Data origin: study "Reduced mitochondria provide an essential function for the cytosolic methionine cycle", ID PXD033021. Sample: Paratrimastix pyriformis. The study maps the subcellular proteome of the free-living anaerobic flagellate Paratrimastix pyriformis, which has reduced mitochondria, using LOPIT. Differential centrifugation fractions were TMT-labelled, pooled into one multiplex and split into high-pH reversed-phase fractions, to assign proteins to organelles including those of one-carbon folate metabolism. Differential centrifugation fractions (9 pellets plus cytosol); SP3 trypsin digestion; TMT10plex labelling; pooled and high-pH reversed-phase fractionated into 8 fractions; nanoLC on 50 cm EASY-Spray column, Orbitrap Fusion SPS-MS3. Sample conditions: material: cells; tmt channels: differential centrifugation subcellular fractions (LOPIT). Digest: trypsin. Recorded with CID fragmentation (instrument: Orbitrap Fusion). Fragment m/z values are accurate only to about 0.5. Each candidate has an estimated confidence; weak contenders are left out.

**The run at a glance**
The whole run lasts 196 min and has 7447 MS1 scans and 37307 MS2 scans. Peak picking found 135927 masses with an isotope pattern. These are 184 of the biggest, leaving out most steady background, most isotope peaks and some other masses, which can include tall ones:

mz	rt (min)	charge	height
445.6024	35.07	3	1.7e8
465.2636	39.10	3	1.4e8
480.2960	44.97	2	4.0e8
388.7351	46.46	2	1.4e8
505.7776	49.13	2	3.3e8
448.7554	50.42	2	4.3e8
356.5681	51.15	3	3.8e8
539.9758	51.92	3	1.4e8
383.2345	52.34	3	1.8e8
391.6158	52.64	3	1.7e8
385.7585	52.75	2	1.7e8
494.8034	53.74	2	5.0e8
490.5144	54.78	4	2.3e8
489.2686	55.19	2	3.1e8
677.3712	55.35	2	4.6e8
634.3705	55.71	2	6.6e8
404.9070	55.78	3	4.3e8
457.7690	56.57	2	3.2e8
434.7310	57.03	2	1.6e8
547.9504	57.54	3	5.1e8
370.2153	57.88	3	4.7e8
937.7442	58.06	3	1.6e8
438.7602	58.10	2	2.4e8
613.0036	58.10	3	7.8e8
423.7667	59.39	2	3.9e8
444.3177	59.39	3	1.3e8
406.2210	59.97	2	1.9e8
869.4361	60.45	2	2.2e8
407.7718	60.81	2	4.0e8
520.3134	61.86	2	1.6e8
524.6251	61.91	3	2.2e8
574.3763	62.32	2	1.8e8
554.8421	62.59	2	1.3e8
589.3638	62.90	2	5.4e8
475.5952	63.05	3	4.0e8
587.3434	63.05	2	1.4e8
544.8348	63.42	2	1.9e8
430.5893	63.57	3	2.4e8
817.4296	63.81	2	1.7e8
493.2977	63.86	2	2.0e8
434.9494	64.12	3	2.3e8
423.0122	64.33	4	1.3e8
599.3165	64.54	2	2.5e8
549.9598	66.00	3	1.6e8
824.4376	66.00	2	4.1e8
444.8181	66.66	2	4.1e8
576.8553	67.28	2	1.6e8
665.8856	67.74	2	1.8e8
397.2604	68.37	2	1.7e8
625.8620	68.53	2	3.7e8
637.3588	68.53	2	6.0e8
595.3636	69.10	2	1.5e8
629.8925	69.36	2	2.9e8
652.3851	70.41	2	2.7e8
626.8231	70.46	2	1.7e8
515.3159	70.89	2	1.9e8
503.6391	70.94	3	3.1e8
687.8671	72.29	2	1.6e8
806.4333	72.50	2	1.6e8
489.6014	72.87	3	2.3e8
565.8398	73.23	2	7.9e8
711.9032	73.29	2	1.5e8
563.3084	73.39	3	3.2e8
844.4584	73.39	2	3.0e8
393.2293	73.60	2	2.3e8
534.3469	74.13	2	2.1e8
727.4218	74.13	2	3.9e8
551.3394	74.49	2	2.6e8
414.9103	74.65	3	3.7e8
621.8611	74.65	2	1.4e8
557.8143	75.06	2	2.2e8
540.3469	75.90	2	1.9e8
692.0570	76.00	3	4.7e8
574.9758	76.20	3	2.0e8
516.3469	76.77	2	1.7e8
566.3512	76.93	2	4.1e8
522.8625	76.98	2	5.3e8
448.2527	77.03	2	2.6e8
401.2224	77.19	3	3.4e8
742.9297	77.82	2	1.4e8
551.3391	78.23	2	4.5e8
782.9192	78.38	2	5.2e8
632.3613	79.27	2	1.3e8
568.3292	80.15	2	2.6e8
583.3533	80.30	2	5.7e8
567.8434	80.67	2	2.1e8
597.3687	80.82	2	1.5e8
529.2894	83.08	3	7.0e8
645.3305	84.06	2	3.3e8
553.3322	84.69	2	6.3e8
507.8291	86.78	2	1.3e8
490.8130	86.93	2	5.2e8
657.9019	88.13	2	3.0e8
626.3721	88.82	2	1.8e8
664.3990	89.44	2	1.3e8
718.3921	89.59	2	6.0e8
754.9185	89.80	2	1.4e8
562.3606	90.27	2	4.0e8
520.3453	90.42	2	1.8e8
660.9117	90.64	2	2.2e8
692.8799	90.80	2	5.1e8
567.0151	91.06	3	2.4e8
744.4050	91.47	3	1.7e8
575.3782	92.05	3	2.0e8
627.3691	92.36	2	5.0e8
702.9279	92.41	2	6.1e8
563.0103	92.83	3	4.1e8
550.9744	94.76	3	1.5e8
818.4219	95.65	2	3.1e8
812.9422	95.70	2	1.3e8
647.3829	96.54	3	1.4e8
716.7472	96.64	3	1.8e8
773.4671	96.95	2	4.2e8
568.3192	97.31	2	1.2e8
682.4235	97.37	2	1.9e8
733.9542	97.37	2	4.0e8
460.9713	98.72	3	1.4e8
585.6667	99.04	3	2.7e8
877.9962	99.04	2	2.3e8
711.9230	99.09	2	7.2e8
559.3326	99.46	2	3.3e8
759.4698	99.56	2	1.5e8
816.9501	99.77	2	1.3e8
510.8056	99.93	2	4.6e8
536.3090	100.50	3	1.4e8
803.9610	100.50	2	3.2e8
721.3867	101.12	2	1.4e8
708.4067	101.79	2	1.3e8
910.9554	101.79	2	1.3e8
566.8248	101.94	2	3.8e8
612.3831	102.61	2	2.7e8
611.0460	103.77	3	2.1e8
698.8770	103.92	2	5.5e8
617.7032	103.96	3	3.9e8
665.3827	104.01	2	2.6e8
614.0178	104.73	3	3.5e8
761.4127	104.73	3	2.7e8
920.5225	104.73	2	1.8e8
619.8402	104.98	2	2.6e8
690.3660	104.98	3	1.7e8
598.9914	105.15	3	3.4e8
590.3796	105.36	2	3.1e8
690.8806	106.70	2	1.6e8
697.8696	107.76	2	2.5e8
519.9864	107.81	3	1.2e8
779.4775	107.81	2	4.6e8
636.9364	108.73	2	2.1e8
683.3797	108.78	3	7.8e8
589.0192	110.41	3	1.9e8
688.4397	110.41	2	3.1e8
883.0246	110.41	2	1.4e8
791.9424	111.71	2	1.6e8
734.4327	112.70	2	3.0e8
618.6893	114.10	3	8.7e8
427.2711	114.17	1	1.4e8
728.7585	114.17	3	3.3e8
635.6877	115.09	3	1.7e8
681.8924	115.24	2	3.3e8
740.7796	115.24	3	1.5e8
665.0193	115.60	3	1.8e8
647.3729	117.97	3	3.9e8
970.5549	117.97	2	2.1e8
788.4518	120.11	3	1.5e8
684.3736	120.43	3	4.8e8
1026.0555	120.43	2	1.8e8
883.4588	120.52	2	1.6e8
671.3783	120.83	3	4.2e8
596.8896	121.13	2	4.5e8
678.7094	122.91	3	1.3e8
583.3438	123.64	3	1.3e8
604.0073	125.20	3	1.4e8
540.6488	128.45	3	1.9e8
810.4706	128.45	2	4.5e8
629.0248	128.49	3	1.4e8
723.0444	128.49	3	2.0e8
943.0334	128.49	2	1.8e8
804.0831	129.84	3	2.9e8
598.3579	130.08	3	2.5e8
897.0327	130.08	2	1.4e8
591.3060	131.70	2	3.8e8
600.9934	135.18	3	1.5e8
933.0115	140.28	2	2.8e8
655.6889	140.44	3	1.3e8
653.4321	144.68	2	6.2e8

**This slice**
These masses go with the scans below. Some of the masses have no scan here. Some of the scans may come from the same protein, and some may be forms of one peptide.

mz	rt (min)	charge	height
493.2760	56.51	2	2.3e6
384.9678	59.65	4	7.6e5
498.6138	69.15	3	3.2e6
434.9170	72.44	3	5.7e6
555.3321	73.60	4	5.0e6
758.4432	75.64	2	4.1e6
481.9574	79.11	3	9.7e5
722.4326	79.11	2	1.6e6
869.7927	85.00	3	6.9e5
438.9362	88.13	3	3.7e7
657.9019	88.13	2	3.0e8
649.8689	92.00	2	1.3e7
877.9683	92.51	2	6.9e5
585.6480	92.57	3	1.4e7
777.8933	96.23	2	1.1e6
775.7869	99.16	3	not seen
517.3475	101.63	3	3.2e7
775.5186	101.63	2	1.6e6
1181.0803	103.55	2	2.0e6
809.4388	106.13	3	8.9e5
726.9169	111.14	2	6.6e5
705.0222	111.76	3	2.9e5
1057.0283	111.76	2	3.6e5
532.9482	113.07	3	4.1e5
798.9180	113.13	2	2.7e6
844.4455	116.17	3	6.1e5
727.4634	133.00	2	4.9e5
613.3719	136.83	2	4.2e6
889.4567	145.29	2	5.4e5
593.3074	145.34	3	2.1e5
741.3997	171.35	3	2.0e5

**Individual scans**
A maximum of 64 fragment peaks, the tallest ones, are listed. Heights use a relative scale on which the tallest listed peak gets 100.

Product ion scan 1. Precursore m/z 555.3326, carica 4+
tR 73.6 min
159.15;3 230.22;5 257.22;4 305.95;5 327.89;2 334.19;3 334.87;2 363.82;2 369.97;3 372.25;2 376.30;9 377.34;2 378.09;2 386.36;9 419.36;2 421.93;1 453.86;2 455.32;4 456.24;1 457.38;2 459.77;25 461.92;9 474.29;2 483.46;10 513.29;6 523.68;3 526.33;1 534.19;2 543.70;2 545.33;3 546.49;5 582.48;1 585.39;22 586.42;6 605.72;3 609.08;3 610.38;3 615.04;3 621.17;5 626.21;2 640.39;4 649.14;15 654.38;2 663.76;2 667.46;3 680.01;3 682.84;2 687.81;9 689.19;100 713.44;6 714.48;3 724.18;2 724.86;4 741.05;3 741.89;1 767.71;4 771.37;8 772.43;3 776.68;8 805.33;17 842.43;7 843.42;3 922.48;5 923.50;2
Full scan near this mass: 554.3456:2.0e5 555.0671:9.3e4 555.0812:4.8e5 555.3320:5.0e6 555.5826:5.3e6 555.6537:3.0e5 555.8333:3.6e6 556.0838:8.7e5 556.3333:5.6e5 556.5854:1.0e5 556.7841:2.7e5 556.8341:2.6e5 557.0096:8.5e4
Shortlist:
* [+229.1629]-LGGQWAPK[+229.1629]PSAGPHK[+229.1629] (confidence 99%)
Protein: 40S ribosomal protein S4 (PAPYR_1724, A0ABQ8UVP0)
Labelled peaks: y9 2+ (689.19), y9 3+ (459.77), b4 (585.39), b12 2+ (805.33), b8 2+ (649.14), y10 3+ (483.46), y1 (376.30), y7 2+ (461.92), b5 2+ (386.36), b5 (771.37), b6 (842.43), y2 (513.29), b4 13C (586.42), y4 2+ (334.19), b6 13C (843.42), b5 13C (772.43), imm(W) (159.15), y3 (610.38), b10 2+ (741.05), y4 (667.46), y1 13C (377.34), b3 (457.38)

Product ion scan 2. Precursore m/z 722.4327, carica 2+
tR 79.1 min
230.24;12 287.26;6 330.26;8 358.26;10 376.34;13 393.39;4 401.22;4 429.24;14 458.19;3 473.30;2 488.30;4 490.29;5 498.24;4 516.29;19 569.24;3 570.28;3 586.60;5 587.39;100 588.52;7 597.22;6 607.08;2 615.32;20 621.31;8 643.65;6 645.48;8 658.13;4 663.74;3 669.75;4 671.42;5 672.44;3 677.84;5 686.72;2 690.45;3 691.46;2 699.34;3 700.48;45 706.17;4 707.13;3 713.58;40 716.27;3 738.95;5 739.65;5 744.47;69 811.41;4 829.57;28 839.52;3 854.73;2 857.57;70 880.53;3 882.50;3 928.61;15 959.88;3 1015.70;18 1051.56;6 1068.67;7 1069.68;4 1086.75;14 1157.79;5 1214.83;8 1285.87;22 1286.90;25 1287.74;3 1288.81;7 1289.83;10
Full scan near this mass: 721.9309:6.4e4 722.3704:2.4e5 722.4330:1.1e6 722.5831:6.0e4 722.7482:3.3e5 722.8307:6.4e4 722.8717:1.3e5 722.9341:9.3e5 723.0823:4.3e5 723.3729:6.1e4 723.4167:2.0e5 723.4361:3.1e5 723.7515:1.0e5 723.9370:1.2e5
Shortlist:
* [+229.1629]-GAASVELPNK[+229.1629] (confidence 99%)
Protein: Phospholipid-transporting ATPase (PAPYR_5284, A0ABQ8UPZ3)
Labelled peaks: y3 (587.39), b7 (857.57), b6 (744.47), y4 (700.48), prec-H2O 2+ (713.58), y5 (829.57), b5 (615.32), b4 (516.29), y7 (1015.70), y6 (928.61), y8 (1086.75), b3 (429.24), y1 (376.34), b2 (358.26), a2 (330.26), y3 13C (588.52), b9-NH3 (1051.56), b1 (287.26), y2 (490.29), y9 (1157.79), a4 (488.30), a3 (401.22), b4-H2O (498.24), b7-H2O (839.52), y2-NH3 (473.30)

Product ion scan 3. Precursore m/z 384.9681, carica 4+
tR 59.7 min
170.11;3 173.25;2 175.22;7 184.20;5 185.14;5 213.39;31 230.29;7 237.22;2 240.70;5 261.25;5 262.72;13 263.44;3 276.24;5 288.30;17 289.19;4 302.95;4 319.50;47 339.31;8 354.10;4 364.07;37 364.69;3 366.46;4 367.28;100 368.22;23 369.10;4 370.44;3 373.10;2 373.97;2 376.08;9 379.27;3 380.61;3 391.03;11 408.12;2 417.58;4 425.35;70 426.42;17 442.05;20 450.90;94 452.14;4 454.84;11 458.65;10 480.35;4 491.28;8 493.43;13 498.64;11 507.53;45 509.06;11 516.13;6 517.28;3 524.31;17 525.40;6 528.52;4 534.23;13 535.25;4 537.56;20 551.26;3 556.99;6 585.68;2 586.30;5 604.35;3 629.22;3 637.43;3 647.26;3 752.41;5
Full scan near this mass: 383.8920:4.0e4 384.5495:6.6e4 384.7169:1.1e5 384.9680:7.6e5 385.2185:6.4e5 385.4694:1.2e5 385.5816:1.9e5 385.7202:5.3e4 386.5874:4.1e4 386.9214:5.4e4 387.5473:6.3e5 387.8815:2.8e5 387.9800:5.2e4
Shortlist:
* [+229.1629]-HPGTYDIVHIR (confidence 99%)
Protein: 40S ribosomal protein S4 (PAPYR_1724, A0ABQ8UVP0)
Labelled peaks: b1 (367.28), b6 2+ (450.90), y3 (425.35), y5 2+ (319.50), b7 2+ (507.53), y5 3+ or y3 2+ (213.39), b1 13C (368.22), b6-H2O 2+ (442.05), y9 2+ (537.56), y2 (288.30), y3 13C (426.42), y4 (524.31), a3 (493.43), y4 2+ (262.72), y10 3+ (391.03), y8 2+ (509.06), y7 2+ (458.65), a1 (339.31), y1 (175.22), y4 13C (525.40), y5 (637.43)

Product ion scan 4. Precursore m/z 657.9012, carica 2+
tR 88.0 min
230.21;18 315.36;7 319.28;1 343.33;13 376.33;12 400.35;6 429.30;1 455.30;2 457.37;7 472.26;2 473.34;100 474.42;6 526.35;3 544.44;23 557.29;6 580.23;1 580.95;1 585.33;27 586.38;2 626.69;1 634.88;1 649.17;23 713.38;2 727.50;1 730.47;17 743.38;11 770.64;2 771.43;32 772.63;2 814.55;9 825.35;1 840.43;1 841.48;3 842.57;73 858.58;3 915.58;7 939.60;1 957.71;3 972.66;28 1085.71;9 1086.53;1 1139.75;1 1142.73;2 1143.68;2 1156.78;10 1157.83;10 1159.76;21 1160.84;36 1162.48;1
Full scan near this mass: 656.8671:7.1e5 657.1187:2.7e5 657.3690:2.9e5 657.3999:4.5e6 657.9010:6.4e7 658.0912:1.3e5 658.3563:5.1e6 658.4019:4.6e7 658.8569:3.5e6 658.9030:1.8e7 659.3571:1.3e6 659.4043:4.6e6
Against scan 1, this peptide measures about 903.51 Da lighter. Shared peaks include that scan's b3, b4, b5, b6 and y1.
Shortlist:
* [+229.1629]-LGGQWAPK[+229.1629] (confidence 99%)
Protein: 40S ribosomal protein S4 (PAPYR_1724, A0ABQ8UVP0)
Labelled peaks: y2 (473.34), b6 (842.57), b5 (771.43), y7 (972.66), b4 (585.33), y3 (544.44), prec-H2O 2+ (649.17), y4 (730.47), b1 (343.33), y1 (376.33), a6 (814.55), a1 (315.36), y6 (915.58), b3 (457.37), y2 13C (474.42), b2 (400.35), y3-H2O (526.35), y5 (858.58), y5-NH3 (841.48), y4-NH3 (713.38), b4 13C (586.38), b7 (939.60)

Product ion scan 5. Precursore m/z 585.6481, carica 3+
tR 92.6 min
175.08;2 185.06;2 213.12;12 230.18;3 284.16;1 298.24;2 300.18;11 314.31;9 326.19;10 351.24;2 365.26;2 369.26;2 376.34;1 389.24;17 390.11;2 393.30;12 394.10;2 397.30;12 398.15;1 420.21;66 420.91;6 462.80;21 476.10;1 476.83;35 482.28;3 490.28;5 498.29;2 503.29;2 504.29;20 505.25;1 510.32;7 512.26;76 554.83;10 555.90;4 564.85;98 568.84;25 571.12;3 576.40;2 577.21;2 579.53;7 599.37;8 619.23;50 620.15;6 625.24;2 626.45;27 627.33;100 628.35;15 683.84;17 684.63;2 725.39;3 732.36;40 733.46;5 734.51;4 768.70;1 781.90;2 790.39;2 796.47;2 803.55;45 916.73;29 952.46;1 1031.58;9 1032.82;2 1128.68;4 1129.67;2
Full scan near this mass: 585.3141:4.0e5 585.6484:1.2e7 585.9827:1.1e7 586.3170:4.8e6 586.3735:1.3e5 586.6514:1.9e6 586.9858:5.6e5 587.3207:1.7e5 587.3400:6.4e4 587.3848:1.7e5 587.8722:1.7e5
Shortlist:
* [+229.1629]-YPHPDIAIN[+0.9840]DTIR (confidence 99%)
Protein: 40S ribosomal protein S4 (PAPYR_1724, A0ABQ8UVP0)
Labelled peaks: b3 (627.33), y10 2+ (564.85), b7 2+ (512.26), b5 2+ (420.21), y5 (619.23), y7 (803.55), y6 (732.36), b6 2+ (476.83), b9 2+ (626.45), b8 2+ (568.84), y4 (504.29), y3 (389.24), b10 2+ (683.84), b3 13C (628.35), b1 (393.30), b3 2+ (314.31), y9 (1031.58), a3 (599.37), y5 13C (620.15), b2 (490.28), y6 13C (733.46), y10 (1128.68), b11-H2O 2+ (725.39), a1 (365.26), y10 13C (1129.67), b1 13C (394.10), y3 13C (390.11), y4 13C (505.25)

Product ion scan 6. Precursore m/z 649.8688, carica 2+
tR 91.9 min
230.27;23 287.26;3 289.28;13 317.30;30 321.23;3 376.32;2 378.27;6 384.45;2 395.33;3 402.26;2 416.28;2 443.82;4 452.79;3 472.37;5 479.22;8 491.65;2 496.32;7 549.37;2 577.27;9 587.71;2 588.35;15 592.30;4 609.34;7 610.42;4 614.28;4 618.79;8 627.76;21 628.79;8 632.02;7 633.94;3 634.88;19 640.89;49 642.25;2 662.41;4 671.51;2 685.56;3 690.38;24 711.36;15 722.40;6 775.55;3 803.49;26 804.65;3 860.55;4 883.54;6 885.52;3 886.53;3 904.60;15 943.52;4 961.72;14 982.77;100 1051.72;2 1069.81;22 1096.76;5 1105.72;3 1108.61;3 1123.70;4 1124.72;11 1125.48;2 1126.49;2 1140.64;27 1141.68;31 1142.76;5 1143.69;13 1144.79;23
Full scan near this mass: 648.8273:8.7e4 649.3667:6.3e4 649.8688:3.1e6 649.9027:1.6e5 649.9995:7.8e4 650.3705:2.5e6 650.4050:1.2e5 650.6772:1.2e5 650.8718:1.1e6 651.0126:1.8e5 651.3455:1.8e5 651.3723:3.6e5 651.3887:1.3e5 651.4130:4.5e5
Shortlist:
* [+229.1629]-SPYLLTGYR (confidence 99%)
Protein: Adiponectin receptor 1b (PAPYR_325, A0ABQ8UX79)
Labelled peaks: y8 (982.77), prec-H2O 2+ (640.89), b1 (317.30), b5 (803.49), b4 (690.38), b6 (904.60), b7 (961.72), a1 (289.28), b8 (1124.72), b3 (577.27), y4-NH3 (479.22), y4 (496.32), y5 (609.34), y3-NH3 (378.27), y6 (722.40), a8 (1096.76), b7-H2O (943.52), y5-NH3 (592.30), y2-NH3 (321.23), y7 (885.52), y3 (395.33), a5 (775.55), b5 13C (804.65), a3 (549.37)

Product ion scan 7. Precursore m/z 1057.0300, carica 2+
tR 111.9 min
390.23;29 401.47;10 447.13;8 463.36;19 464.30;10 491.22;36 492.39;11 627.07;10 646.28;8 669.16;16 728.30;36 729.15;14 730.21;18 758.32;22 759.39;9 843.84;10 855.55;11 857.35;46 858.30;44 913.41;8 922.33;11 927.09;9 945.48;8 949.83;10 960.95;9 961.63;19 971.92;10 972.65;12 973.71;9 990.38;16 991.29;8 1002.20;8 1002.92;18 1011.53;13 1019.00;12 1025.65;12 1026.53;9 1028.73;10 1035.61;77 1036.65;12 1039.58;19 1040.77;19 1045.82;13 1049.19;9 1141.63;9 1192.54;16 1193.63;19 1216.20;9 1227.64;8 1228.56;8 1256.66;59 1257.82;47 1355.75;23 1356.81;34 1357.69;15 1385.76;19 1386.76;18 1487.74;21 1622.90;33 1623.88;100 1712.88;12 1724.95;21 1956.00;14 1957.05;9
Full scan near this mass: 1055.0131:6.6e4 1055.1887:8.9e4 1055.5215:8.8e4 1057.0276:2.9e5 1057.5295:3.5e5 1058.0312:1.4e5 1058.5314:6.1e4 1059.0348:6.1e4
Shortlist:
* [+229.1629]-C[+57.0215]TPGLYGYDETPEIIR (confidence 99%)
Protein: Adiponectin receptor 1b (PAPYR_325, A0ABQ8UX79)
Labelled peaks: b9 (1256.66), b9 13C (1257.82), y7 (857.35), b2 (491.22), y6 (728.30), y14 (1622.90), b1 (390.23), y11 (1355.75), b5 (758.32), a2 (463.36), b10 (1385.76), b10 13C (1386.76), y10 (1192.54), y6 13C (729.15), b13 (1712.88), y8 (972.65), b2 13C (492.39), y3 (401.47), y8 13C (973.71), b8 (1141.63), b5 13C (759.39)

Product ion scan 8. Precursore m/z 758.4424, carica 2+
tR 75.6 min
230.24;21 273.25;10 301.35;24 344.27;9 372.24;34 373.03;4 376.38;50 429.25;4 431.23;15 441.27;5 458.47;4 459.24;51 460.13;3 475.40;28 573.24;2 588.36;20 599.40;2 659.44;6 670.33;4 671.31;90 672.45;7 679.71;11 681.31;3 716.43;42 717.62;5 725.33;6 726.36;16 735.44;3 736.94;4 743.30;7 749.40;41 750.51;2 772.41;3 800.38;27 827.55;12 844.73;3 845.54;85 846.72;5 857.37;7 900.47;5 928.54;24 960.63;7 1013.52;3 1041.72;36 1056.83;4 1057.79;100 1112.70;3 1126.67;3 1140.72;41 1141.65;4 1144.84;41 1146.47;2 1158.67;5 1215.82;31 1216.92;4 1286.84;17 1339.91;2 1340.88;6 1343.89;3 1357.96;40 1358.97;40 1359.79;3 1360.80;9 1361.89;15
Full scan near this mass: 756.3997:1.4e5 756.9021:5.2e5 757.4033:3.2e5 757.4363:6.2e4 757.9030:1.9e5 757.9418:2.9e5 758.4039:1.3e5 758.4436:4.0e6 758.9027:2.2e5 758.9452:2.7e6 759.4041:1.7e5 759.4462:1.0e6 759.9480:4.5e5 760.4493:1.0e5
Shortlist:
* [+229.1629]-AASPDEGALVK[+229.1629] (confidence 99%)
Protein: Phospholipid-transporting ATPase (PAPYR_5284, A0ABQ8UPZ3)
Labelled peaks: y8 (1057.79), b5 (671.31), y6 (845.54), b3 (459.24), y1 (376.38), y5 (716.43), y9 (1144.84), prec-H2O 2+ (749.40), b10 (1140.72), b9 (1041.72), b2 (372.24), y10 (1215.82), y2 (475.40), b6 (800.38), b1 (301.35), b8 (928.54), y3 (588.36), a3 (431.23), y6-H2O (827.55), a1 (273.25), a2 (344.27), b5 13C (672.45), b7 (857.37), y7 (960.63), y4 (659.44), y6 13C (846.72), b3-H2O (441.27), a8 (900.47), y5 13C (717.62), y10 13C (1216.92), b10 13C (1141.65), y2-NH3 (458.47), y9-H2O (1126.67), a10 (1112.70), a6 (772.41), b3 13C (460.13), a9 (1013.52)

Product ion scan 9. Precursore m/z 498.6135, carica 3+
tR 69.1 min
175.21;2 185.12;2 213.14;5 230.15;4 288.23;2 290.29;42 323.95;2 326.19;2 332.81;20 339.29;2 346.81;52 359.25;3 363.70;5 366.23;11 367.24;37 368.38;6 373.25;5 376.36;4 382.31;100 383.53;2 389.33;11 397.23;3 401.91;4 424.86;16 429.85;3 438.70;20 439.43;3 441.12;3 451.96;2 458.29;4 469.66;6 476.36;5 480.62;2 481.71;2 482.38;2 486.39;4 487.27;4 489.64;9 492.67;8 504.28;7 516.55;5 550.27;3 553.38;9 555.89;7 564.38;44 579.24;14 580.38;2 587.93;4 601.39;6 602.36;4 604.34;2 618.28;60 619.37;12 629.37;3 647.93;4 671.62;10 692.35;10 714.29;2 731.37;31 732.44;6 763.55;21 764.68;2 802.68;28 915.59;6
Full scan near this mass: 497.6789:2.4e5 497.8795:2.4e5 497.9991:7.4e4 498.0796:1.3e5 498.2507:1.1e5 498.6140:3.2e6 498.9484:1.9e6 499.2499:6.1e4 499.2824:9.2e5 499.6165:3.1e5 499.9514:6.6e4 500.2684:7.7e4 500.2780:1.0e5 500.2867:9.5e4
Compared with scan 5, the neutral mass is about 261.10 Da lighter. Recurring here: that scan's y3, y4 and y10 2+. Moved by the same mass, divided by the ion's charge: scan 5's b8 2+ to 438.70 (b6 2+ here), b10 2+ to 553.38 (b8 2+ here).
Shortlist:
* [+229.1629]-HPDIAINDTIR (confidence 99%)
Protein: 40S ribosomal protein S4 (PAPYR_1724, A0ABQ8UVP0)
Labelled peaks: b5 2+ (382.31), y5 (618.28), b4 2+ (346.81), y10 2+ (564.38), b3 2+ (290.29), b1 (367.24), y6 (731.37), b5 (763.55), b6 2+ (438.70), b3 (579.24), y5 13C (619.37), y3 (389.33), y6 2+ (366.23), b4 (692.35), b8 2+ (553.38), prec-H2O 3+ (492.67), y4 (504.28), b1 13C (368.38), y8 (915.59), y6 13C (732.44), y7 2+ (401.91), y8 2+ (458.29), a1 (339.29), y1 (175.21), b5 13C (764.68), b3 13C (580.38), y2 (288.23)

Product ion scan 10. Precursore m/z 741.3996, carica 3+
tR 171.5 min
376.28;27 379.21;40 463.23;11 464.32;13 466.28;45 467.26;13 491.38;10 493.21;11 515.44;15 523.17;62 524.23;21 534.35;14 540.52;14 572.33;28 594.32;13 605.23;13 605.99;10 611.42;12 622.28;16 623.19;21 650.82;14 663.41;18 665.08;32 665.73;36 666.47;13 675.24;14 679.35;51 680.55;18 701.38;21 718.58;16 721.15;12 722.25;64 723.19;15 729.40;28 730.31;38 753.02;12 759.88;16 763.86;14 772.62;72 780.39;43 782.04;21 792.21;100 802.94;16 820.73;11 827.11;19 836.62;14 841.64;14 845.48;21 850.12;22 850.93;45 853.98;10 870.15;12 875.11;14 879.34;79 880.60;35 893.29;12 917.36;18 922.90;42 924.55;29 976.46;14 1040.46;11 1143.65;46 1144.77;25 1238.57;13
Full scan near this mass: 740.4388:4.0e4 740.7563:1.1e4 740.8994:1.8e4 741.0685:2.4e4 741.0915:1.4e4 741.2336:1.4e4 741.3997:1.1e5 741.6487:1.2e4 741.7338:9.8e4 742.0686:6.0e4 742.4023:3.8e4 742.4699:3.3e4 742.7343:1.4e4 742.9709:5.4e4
Shortlist:
* [+229.1629]-LWEGSDLIWLTGVGSGFR (confidence 99%)
Protein: Phospholipid-transporting ATPase (PAPYR_5284, A0ABQ8UPZ3)
Labelled peaks: b12-H2O 2+ (792.21), b14 2+ (879.34), b11 2+ (772.62), b10 2+ (722.25), y5 (523.17), y7 (679.35), b8 (1143.65), y4 (466.28), b13 2+ (850.93), y8 (780.39), b15 2+ (922.90), y3 (379.21), b9 2+ (665.73), b8 13C (1144.77), y5 13C (524.23), b6 (917.36), y7 13C (680.55), y6 (622.28), y10 2+ (540.52), b13-H2O 2+ (841.64), y4 13C (467.26), b14-H2O 2+ (870.15)

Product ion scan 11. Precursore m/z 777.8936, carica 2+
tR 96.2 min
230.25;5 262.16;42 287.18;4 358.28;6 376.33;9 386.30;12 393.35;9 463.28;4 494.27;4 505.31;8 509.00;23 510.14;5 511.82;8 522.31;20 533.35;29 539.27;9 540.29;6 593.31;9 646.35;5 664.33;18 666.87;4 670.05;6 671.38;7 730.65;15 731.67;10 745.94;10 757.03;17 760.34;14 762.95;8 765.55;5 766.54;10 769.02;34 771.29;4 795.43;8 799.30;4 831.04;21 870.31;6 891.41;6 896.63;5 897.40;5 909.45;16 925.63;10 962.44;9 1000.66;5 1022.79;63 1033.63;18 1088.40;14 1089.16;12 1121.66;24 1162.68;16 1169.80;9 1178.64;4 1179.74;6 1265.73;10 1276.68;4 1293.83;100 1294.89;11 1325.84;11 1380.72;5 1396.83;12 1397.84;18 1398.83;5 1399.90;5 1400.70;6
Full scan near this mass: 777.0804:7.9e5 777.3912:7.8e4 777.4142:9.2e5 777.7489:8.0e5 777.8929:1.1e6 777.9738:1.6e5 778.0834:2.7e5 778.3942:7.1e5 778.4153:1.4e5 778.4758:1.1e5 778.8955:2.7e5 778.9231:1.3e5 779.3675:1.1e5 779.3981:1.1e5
Shortlist:
* [+229.1629]-YEAAMNLVGDSR (confidence 99%)
Protein: Phospholipid-transporting ATPase (PAPYR_5284, A0ABQ8UPZ3)
Labelled peaks: b10 (1293.83), b7 (1022.79), y2 (262.16), prec-H2O 2+ (769.02), y5 (533.35), b8 (1121.66), b2 (522.31), y10 (1033.63), b4 (664.33), y11 (1162.68), b6 (909.45), y7 (760.34), b10 13C (1294.89), a10 (1265.73), y9 (962.44), b1 (393.35), b3 (593.31), b5 (795.43), b11 (1380.72), b10-NH3 (1276.68), b9 (1178.64), a2 (494.27)

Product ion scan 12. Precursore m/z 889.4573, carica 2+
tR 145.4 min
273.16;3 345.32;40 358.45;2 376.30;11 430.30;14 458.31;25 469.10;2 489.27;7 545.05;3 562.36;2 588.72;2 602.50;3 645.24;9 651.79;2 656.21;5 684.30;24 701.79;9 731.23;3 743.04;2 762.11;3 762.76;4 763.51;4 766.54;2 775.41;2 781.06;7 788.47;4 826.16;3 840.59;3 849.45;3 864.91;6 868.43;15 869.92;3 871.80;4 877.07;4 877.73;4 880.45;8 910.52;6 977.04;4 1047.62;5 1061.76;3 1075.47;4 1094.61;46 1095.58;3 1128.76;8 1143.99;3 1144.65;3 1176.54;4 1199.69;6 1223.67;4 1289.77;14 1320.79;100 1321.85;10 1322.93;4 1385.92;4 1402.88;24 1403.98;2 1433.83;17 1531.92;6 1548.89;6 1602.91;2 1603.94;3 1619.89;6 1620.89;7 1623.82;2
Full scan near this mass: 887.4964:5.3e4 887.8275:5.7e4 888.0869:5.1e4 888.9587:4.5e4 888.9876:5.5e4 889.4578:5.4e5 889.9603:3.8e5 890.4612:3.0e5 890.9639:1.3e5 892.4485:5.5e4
Shortlist:
* [+229.1629]-DIPEPEFAAWFAR (confidence 99%)
Protein: Phospholipid-transporting ATPase (PAPYR_5284, A0ABQ8UPZ3)
Labelled peaks: y11 (1320.79), y9 (1094.61), b1 (345.32), b2 (458.31), b4 (684.30), y12 (1433.83), y7 (868.43), a2 (430.30), y3-NH3 (376.30), y11 13C (1321.85), prec-H2O 2+ (880.45), b8 (1128.76), b6 (910.52), b9 (1199.69), y10 (1223.67), b10 (1385.92), b12 (1603.94), y9 13C (1095.58), y4-NH3 (562.36)

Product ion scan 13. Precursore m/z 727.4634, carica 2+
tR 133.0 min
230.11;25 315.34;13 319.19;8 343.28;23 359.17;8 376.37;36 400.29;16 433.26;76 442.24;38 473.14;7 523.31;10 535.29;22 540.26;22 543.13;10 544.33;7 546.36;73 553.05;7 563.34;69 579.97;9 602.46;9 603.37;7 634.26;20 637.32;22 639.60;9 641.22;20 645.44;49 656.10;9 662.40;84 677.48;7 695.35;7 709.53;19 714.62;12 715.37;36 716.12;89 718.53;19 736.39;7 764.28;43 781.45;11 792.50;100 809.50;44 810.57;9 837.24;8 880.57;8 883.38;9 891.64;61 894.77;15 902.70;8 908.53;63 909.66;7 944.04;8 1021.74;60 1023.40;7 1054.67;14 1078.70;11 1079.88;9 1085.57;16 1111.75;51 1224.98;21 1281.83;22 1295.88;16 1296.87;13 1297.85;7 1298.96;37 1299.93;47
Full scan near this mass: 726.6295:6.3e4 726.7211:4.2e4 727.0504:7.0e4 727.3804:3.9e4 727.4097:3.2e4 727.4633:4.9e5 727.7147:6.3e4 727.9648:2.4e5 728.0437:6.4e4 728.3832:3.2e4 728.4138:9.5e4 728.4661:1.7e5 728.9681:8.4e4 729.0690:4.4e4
Shortlist:
* [+229.1629]-LGYVFVIGK[+229.1629] (confidence 99%)
Protein: 40S ribosomal protein S4 (PAPYR_1724, A0ABQ8UVP0)
Labelled peaks: y5 (792.50), b4 (662.40), y2 (433.26), y3 (546.36), b3 (563.34), b6 (908.53), y6 (891.64), b7 (1021.74), y8 (1111.75), y4 (645.44), b5 (809.50), y1 (376.37), b1 (343.28), a3 (535.29), prec-H2O 2+ (718.53), b2 (400.29), y7 (1054.67), a1 (315.34), b8 (1078.70), a5 (781.45), b8 13C (1079.88), b5 13C (810.57), a6 (880.57), y1-NH3 (359.17), b6 13C (909.66)

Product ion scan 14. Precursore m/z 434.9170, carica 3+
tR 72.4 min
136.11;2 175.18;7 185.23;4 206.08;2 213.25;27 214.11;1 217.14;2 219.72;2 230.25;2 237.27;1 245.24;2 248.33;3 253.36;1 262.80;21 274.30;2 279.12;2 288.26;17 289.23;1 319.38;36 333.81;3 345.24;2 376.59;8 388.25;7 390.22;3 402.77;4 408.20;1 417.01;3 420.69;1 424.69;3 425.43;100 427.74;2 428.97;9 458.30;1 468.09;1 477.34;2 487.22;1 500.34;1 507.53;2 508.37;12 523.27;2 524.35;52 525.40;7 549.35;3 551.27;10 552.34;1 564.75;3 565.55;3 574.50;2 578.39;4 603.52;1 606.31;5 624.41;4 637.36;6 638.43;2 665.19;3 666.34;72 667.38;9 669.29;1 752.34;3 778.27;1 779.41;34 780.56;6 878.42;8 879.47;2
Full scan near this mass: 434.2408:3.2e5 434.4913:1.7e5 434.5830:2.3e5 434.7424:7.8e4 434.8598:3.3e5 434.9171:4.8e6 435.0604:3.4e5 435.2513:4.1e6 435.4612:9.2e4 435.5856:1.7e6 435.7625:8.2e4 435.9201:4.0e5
Relative to scan 3, this peptide measures about 234.11 Da lighter. Shared peaks include scan 3's y1, y2, y3, y4, y4 2+, y5 and y5 2+. Moved by the same mass, divided by the ion's charge: that scan's b7 2+ to 390.22 (b5 2+ here).
Shortlist:
* [+229.1629]-GTYDIVHIR (confidence 99%)
Protein: 40S ribosomal protein S4 (PAPYR_1724, A0ABQ8UVP0)
Labelled peaks: y3 (425.43), b4 (666.34), y4 (524.35), y5 2+ (319.38), b5 (779.41), y3 2+ or y5 3+ (213.25), y4 2+ (262.80), y2 (288.26), b7 2+ (508.37), b3 (551.27), b4 13C (667.38), prec-H2O 3+ (428.97), y6 2+ (376.59), b6 (878.42), y4 13C (525.40), b2 (388.25), y1 (175.18), y5 (637.36), b5 13C (780.56), b5 2+ (390.22), y6 (752.34), b8 2+ (564.75), b6 13C (879.47), imm(Y) (136.11), y5 13C (638.43), b3 13C (552.34)

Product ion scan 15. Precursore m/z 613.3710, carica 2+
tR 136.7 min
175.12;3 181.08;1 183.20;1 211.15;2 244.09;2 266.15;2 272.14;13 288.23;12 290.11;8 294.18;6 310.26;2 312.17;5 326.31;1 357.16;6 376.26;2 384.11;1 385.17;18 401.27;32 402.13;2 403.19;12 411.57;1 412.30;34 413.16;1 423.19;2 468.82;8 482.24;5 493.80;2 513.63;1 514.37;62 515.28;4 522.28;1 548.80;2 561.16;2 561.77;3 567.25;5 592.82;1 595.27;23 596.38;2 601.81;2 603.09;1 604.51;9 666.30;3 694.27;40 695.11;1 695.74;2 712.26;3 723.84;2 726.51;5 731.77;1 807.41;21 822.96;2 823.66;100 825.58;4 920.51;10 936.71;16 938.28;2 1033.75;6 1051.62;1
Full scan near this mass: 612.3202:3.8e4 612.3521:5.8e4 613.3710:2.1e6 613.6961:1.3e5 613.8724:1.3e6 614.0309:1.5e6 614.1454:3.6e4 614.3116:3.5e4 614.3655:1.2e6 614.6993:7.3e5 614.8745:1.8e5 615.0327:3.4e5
Shortlist:
* EC[+57.0215]LPLVLLIR (confidence 99%)
Protein: 40S ribosomal protein S4 (PAPYR_1724, A0ABQ8UVP0)
Labelled peaks: y7 (823.66), y4 (514.37), y7 2+ (412.30), y3 (401.27), b5-H2O (595.27), b7-H2O (807.41), b3-H2O (385.17), y8 (936.71), b2-H2O (272.14), b3 (403.19), y2 (288.23), b8-H2O (920.51), prec-H2O 2+ (604.51), b2 (290.11), y8 2+ (468.82), b9-H2O (1033.75), y6 (726.51), b4-H2O (482.24), b7 (825.58), y4 13C (515.28), b6 (712.26), y1 (175.12), y3 13C (402.13), b9 (1051.62)

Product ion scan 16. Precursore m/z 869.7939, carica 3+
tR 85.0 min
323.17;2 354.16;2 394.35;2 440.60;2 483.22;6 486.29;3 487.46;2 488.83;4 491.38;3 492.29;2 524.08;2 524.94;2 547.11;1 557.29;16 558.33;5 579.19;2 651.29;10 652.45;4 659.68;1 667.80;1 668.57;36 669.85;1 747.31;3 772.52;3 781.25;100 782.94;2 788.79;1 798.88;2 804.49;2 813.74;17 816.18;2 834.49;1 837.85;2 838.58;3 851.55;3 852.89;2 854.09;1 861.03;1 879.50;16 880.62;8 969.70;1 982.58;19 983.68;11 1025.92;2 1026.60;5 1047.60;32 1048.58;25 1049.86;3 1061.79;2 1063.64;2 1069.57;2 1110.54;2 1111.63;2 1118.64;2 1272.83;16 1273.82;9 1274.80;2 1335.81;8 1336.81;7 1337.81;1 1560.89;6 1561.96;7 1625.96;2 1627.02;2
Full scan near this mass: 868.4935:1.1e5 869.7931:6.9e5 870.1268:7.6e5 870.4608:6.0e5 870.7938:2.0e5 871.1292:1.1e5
Shortlist:
* [+229.1629]-QQAPPQPAPQPQQPSFPAPGGPR (confidence 99%)
Protein: Splicing factor U2af 38 kDa subunit (PAPYR_10114, A0ABQ8UDX5)
Labelled peaks: y15 2+ (781.25), y13 2+ (668.57), b8 (1047.60), b8 13C (1048.58), y10 (982.58), b13 2+ (813.74), b6 (879.50), b10 (1272.83), b3 (557.29), y10 13C (983.68), y7 (651.29), b10 13C (1273.82), y13 (1335.81), b6 13C (880.62), y13 13C (1336.81), y15 13C (1561.96), y15 (1560.89), y5 (483.22), b3 13C (558.33), y7 13C (652.45), b7 2+ (488.83), a6 (851.55), b2 (486.29)

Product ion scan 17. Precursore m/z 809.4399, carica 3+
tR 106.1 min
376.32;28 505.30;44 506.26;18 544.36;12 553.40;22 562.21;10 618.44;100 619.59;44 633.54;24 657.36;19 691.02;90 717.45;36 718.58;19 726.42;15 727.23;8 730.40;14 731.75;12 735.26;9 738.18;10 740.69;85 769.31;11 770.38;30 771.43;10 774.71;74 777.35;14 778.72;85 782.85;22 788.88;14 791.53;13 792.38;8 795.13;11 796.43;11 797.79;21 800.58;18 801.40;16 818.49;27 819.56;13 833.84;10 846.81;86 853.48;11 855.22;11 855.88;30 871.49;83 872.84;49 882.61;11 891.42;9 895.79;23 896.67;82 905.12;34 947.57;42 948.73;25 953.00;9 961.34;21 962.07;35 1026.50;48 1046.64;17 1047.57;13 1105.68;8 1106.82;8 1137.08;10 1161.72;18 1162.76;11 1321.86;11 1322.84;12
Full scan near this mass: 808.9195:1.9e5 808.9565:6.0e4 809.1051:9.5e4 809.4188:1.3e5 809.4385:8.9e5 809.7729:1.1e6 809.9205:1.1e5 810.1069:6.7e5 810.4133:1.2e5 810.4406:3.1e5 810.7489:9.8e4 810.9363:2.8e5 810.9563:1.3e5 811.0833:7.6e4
Shortlist:
* [+229.1629]-EQGLLTPHC[+57.0215]DVETVLEK[+229.1629] (confidence 99%)
Protein: Nuclear export mediator factor NEMF (PAPYR_11165, A0ABQ8U9C9)
Labelled peaks: y3 (618.44), b10 2+ (691.02), y11 2+ (778.72), b11 2+ (740.69), b6 (871.49), b16 2+ (1026.50), y3 13C (619.59), y2 (505.30), y6 (947.57), y4 (717.45), b14 2+ (905.12), b13 2+ (855.88), b5 (770.38), y1 (376.32), y5 (818.49), y6 13C (948.73), b9 2+ (633.54), b8 2+ (553.40), y4 13C (718.58), b4 (657.36), y8 (1161.72), y2 13C (506.26), y7 (1046.64), y5 13C (819.56), y7 13C (1047.57), b3 or b8-H2O 2+ (544.36), y8 13C (1162.76), b6-H2O (853.48), b5 13C (771.43), b8 (1105.68)

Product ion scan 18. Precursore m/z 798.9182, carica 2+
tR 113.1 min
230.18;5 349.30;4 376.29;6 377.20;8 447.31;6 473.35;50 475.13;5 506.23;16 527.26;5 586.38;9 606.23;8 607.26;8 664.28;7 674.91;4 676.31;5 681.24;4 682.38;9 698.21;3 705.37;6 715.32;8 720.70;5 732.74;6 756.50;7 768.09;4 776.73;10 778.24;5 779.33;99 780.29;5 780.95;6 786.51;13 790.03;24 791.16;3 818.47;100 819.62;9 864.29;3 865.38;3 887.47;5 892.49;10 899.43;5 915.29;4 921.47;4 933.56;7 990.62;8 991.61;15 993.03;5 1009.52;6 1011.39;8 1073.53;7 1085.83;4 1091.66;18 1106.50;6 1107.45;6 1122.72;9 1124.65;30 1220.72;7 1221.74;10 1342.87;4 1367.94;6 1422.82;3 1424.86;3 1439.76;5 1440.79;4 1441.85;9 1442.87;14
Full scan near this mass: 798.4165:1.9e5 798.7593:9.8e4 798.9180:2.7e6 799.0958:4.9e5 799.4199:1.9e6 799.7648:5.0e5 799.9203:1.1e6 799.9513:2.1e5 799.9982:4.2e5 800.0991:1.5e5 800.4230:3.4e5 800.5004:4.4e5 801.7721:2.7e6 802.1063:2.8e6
Shortlist:
* [+229.1629]-FETGN[+0.9840]LVMVSGGR (confidence 99%)
Protein: 40S ribosomal protein S4 (PAPYR_1724, A0ABQ8UVP0)
Labelled peaks: y8 (818.47), b5 (779.33), prec-H2O 2+ (790.03), y11 (1091.66), b2 (506.23), b7 (991.61), b6 (892.49), b9 (1221.74), b8 (1122.72), y8 13C (819.62), y10 (990.62), y6 (606.23), b1 (377.20), y9 (933.56), y12 (1220.72), y11-H2O (1073.53), b4 (664.28), y7 (705.37), y4 (376.29), b5 13C (780.29), y5 (475.13), a1 (349.30), b12 (1422.82)

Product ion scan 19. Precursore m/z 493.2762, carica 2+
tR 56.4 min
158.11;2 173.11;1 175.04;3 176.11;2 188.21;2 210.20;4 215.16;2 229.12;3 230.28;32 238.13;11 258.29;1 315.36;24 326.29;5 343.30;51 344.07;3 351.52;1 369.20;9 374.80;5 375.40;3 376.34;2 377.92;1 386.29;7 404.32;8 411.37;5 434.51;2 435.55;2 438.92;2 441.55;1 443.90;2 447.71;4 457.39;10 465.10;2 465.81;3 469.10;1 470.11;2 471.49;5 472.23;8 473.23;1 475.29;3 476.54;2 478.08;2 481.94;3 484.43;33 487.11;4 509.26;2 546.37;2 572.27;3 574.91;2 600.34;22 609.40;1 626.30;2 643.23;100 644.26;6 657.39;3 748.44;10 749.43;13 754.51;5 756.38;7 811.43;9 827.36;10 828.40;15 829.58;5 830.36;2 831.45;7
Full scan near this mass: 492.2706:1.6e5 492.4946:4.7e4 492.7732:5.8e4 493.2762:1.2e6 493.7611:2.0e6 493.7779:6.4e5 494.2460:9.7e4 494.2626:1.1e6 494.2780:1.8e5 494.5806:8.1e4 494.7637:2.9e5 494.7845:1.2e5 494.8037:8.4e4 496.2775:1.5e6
Shortlist:
* [+229.1629]-LPC[+57.0215]PGGR (confidence 80%)
Protein: Phospholipid-transporting ATPase (PAPYR_5284, A0ABQ8UPZ3), if the peptide is right
Labelled peaks: y6 (643.23), b1 (343.30), prec-H2O 2+ (484.43), a1 (315.36), b3 (600.34), b6 (811.43), y4-NH3 (369.20), y4 (386.29), y6 13C (644.26), b5 (754.51), a3 (572.27), y1 (175.04)

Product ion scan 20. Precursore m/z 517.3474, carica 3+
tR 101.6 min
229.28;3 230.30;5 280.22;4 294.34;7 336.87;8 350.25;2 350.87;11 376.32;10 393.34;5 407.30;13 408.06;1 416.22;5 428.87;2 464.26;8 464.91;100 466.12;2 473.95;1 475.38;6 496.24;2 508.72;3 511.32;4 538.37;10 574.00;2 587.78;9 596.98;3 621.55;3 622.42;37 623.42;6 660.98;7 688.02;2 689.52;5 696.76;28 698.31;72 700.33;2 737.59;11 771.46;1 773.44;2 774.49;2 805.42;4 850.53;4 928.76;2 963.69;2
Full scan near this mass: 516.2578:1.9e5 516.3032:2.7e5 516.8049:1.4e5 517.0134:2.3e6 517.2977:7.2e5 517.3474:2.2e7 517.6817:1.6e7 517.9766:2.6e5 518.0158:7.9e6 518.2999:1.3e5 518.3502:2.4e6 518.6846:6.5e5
Shortlist:
* [+229.1629]-K[+229.1629]ILDFVK[+229.1629] (confidence 99%)
Protein: 40S ribosomal protein S4 (PAPYR_1724, A0ABQ8UVP0)
Labelled peaks: b4 2+ (464.91), y3 (622.42), b3 2+ (407.30), b2 2+ (350.87), y4 (737.59), b5 2+ (538.37), y1 (376.32), b6 2+ (587.78), b1 2+ (294.34), y2 (475.38), y3 13C (623.42), y5 (850.53), b4 (928.76), y6 (963.69)

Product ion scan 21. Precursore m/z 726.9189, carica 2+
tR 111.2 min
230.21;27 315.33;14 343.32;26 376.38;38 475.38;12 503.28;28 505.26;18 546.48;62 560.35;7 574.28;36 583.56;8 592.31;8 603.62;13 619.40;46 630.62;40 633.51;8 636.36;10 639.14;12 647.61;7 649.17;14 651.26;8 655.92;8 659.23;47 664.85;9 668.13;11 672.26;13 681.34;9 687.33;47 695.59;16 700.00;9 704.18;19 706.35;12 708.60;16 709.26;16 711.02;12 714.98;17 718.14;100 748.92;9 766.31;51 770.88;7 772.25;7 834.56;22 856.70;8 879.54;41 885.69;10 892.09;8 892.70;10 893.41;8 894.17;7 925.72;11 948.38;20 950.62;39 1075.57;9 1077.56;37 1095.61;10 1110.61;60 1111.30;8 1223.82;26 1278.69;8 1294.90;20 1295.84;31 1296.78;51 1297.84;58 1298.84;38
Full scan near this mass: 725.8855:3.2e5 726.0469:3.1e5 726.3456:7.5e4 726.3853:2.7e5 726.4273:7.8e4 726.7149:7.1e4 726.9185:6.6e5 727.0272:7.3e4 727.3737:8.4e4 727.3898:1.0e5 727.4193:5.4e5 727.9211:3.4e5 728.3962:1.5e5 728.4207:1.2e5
Shortlist:
* [+229.1629]-LC[+57.0215]ALFNEK[+229.1629] (confidence 99%)
Protein: Geranylgeranyl transferase type-2 subunit alpha (PAPYR_530, A0ABQ8UWR1)
Labelled peaks: prec-H2O 2+ (718.14), a3 (546.48), y7 (1110.61), y4 (766.31), b4 (687.33), y3 (619.40), y5 (879.54), y6 (950.62), y1 (376.38), b7 (1077.56), b3 (574.28), b2 (503.28), b1 (343.32), b5 (834.56), y2 (505.26), a1 (315.33), a2 (475.38)

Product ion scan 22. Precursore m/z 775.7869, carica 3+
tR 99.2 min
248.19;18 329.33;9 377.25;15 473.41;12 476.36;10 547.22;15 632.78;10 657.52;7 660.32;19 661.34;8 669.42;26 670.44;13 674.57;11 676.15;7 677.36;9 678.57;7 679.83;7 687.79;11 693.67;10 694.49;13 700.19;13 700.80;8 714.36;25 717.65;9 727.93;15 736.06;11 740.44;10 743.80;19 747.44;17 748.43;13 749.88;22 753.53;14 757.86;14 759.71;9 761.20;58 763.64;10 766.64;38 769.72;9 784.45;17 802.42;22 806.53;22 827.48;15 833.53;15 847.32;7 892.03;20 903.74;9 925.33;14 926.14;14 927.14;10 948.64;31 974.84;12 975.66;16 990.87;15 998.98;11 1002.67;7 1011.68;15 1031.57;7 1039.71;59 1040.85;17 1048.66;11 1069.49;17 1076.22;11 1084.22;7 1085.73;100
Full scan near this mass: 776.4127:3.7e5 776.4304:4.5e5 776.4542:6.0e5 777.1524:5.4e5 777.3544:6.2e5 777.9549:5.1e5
Shortlist: not identified

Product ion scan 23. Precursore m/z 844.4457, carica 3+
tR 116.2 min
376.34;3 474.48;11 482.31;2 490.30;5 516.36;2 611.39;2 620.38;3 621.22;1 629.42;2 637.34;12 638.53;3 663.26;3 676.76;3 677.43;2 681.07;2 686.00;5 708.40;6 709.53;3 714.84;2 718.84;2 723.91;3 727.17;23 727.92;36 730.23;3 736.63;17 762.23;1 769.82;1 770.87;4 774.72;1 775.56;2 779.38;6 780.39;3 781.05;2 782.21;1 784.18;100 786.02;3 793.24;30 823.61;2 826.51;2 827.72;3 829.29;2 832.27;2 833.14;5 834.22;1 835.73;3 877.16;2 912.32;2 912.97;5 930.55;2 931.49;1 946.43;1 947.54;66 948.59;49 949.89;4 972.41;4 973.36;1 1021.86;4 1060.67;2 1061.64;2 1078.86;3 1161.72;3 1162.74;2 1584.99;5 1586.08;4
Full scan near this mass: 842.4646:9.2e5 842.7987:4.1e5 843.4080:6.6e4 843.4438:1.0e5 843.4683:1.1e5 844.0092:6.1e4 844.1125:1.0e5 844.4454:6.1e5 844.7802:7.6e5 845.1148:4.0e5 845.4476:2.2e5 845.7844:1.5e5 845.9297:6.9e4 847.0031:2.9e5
Shortlist:
* [+229.1629]-DHPDYDPSTLTIPAAAFNK[+229.1629] (confidence 99%)
Protein: DNA mismatch repair protein Msh6 (PAPYR_8310, A0ABQ8UFL5)
Labelled peaks: b12-H2O 2+ (784.18), y7 (947.54), y7 13C (948.59), b12 2+ (793.24), b11-H2O 2+ (727.17), b11 2+ (736.63), y3 (637.34), y7 2+ (474.48), y5 (779.38), y4 (708.40), b10 2+ (686.00), y2 (490.30), b6 (972.41), b10-H2O 2+ (676.76), y4 13C (709.53), y3 13C (638.53), y9 (1161.72), y1 (376.34), y8 (1060.67), b2 (482.31), y7-NH3 (930.55), y9 13C (1162.74), b6 13C (973.36), y7-NH3 13C (931.49)

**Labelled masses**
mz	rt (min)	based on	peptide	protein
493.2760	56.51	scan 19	[+229.1629]-LPC[+57.0215]PGGR (uncertain)	Phospholipid-transporting ATPase (A0ABQ8UPZ3), if the peptide is right
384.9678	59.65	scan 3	[+229.1629]-HPGTYDIVHIR	40S ribosomal protein S4 (A0ABQ8UVP0)
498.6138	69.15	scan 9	[+229.1629]-HPDIAINDTIR	40S ribosomal protein S4 (A0ABQ8UVP0)
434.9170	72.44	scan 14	[+229.1629]-GTYDIVHIR	40S ribosomal protein S4 (A0ABQ8UVP0)
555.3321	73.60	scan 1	[+229.1629]-LGGQWAPK[+229.1629]PSAGPHK[+229.1629]	40S ribosomal protein S4 (A0ABQ8UVP0)
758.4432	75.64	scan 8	[+229.1629]-AASPDEGALVK[+229.1629]	Phospholipid-transporting ATPase (A0ABQ8UPZ3)
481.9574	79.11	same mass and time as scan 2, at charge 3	[+229.1629]-GAASVELPNK[+229.1629]	Phospholipid-transporting ATPase (A0ABQ8UPZ3)
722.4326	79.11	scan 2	[+229.1629]-GAASVELPNK[+229.1629]	Phospholipid-transporting ATPase (A0ABQ8UPZ3)
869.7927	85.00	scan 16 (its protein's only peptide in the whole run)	[+229.1629]-QQAPPQPAPQPQQPSFPAPGGPR	Splicing factor U2af 38 kDa subunit (A0ABQ8UDX5) (rests on one peptide)
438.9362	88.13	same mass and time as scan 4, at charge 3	[+229.1629]-LGGQWAPK[+229.1629]	40S ribosomal protein S4 (A0ABQ8UVP0)
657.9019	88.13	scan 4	[+229.1629]-LGGQWAPK[+229.1629]	40S ribosomal protein S4 (A0ABQ8UVP0)
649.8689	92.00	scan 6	[+229.1629]-SPYLLTGYR	Adiponectin receptor 1b (A0ABQ8UX79)
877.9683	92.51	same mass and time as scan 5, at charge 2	[+229.1629]-YPHPDIAIN[+0.9840]DTIR	40S ribosomal protein S4 (A0ABQ8UVP0)
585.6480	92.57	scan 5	[+229.1629]-YPHPDIAIN[+0.9840]DTIR	40S ribosomal protein S4 (A0ABQ8UVP0)
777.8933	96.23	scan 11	[+229.1629]-YEAAMNLVGDSR	Phospholipid-transporting ATPase (A0ABQ8UPZ3)
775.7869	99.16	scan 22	no label	-
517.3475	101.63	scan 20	[+229.1629]-K[+229.1629]ILDFVK[+229.1629]	40S ribosomal protein S4 (A0ABQ8UVP0)
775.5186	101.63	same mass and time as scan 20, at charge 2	[+229.1629]-K[+229.1629]ILDFVK[+229.1629]	40S ribosomal protein S4 (A0ABQ8UVP0)
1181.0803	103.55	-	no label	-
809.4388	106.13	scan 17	[+229.1629]-EQGLLTPHC[+57.0215]DVETVLEK[+229.1629]	Nuclear export mediator factor NEMF (A0ABQ8U9C9)
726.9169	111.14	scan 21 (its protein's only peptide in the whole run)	[+229.1629]-LC[+57.0215]ALFNEK[+229.1629]	Geranylgeranyl transferase type-2 subunit alpha (A0ABQ8UWR1) (rests on one peptide)
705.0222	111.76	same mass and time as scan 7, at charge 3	[+229.1629]-C[+57.0215]TPGLYGYDETPEIIR	Adiponectin receptor 1b (A0ABQ8UX79)
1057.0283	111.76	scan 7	[+229.1629]-C[+57.0215]TPGLYGYDETPEIIR	Adiponectin receptor 1b (A0ABQ8UX79)
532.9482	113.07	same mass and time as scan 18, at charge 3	[+229.1629]-FETGN[+0.9840]LVMVSGGR	40S ribosomal protein S4 (A0ABQ8UVP0)
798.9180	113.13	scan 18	[+229.1629]-FETGN[+0.9840]LVMVSGGR	40S ribosomal protein S4 (A0ABQ8UVP0)
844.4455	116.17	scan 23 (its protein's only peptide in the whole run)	[+229.1629]-DHPDYDPSTLTIPAAAFNK[+229.1629]	DNA mismatch repair protein Msh6 (A0ABQ8UFL5) (rests on one peptide)
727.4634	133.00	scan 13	[+229.1629]-LGYVFVIGK[+229.1629]	40S ribosomal protein S4 (A0ABQ8UVP0)
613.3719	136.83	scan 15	EC[+57.0215]LPLVLLIR	40S ribosomal protein S4 (A0ABQ8UVP0)
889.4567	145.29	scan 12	[+229.1629]-DIPEPEFAAWFAR	Phospholipid-transporting ATPase (A0ABQ8UPZ3)
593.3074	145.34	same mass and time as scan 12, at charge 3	[+229.1629]-DIPEPEFAAWFAR	Phospholipid-transporting ATPase (A0ABQ8UPZ3)
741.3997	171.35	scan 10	[+229.1629]-LWEGSDLIWLTGVGSGFR	Phospholipid-transporting ATPase (A0ABQ8UPZ3)

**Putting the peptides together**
- Scans 1, 3, 4, 5, 9, 13, 14, 15, 18 and 20: 10 peptides of 40S ribosomal protein S4 (PAPYR_1724, A0ABQ8UVP0). These scans cover residues 23-37, 40-49, 149-161, 168-187, 201-211 and 222-230 of its 273 residues.
- Scans 2, 8, 10, 11 and 12: 5 peptides of Phospholipid-transporting ATPase (PAPYR_5284, A0ABQ8UPZ3). These scans cover residues 215-224, 355-372, 594-604 and 703-727 of its 940 residues. Scan 19 may belong here too.
- Scans 6 and 7: 2 peptides of Adiponectin receptor 1b (PAPYR_325, A0ABQ8UX79). These scans cover residues 42-66 of its 306 residues.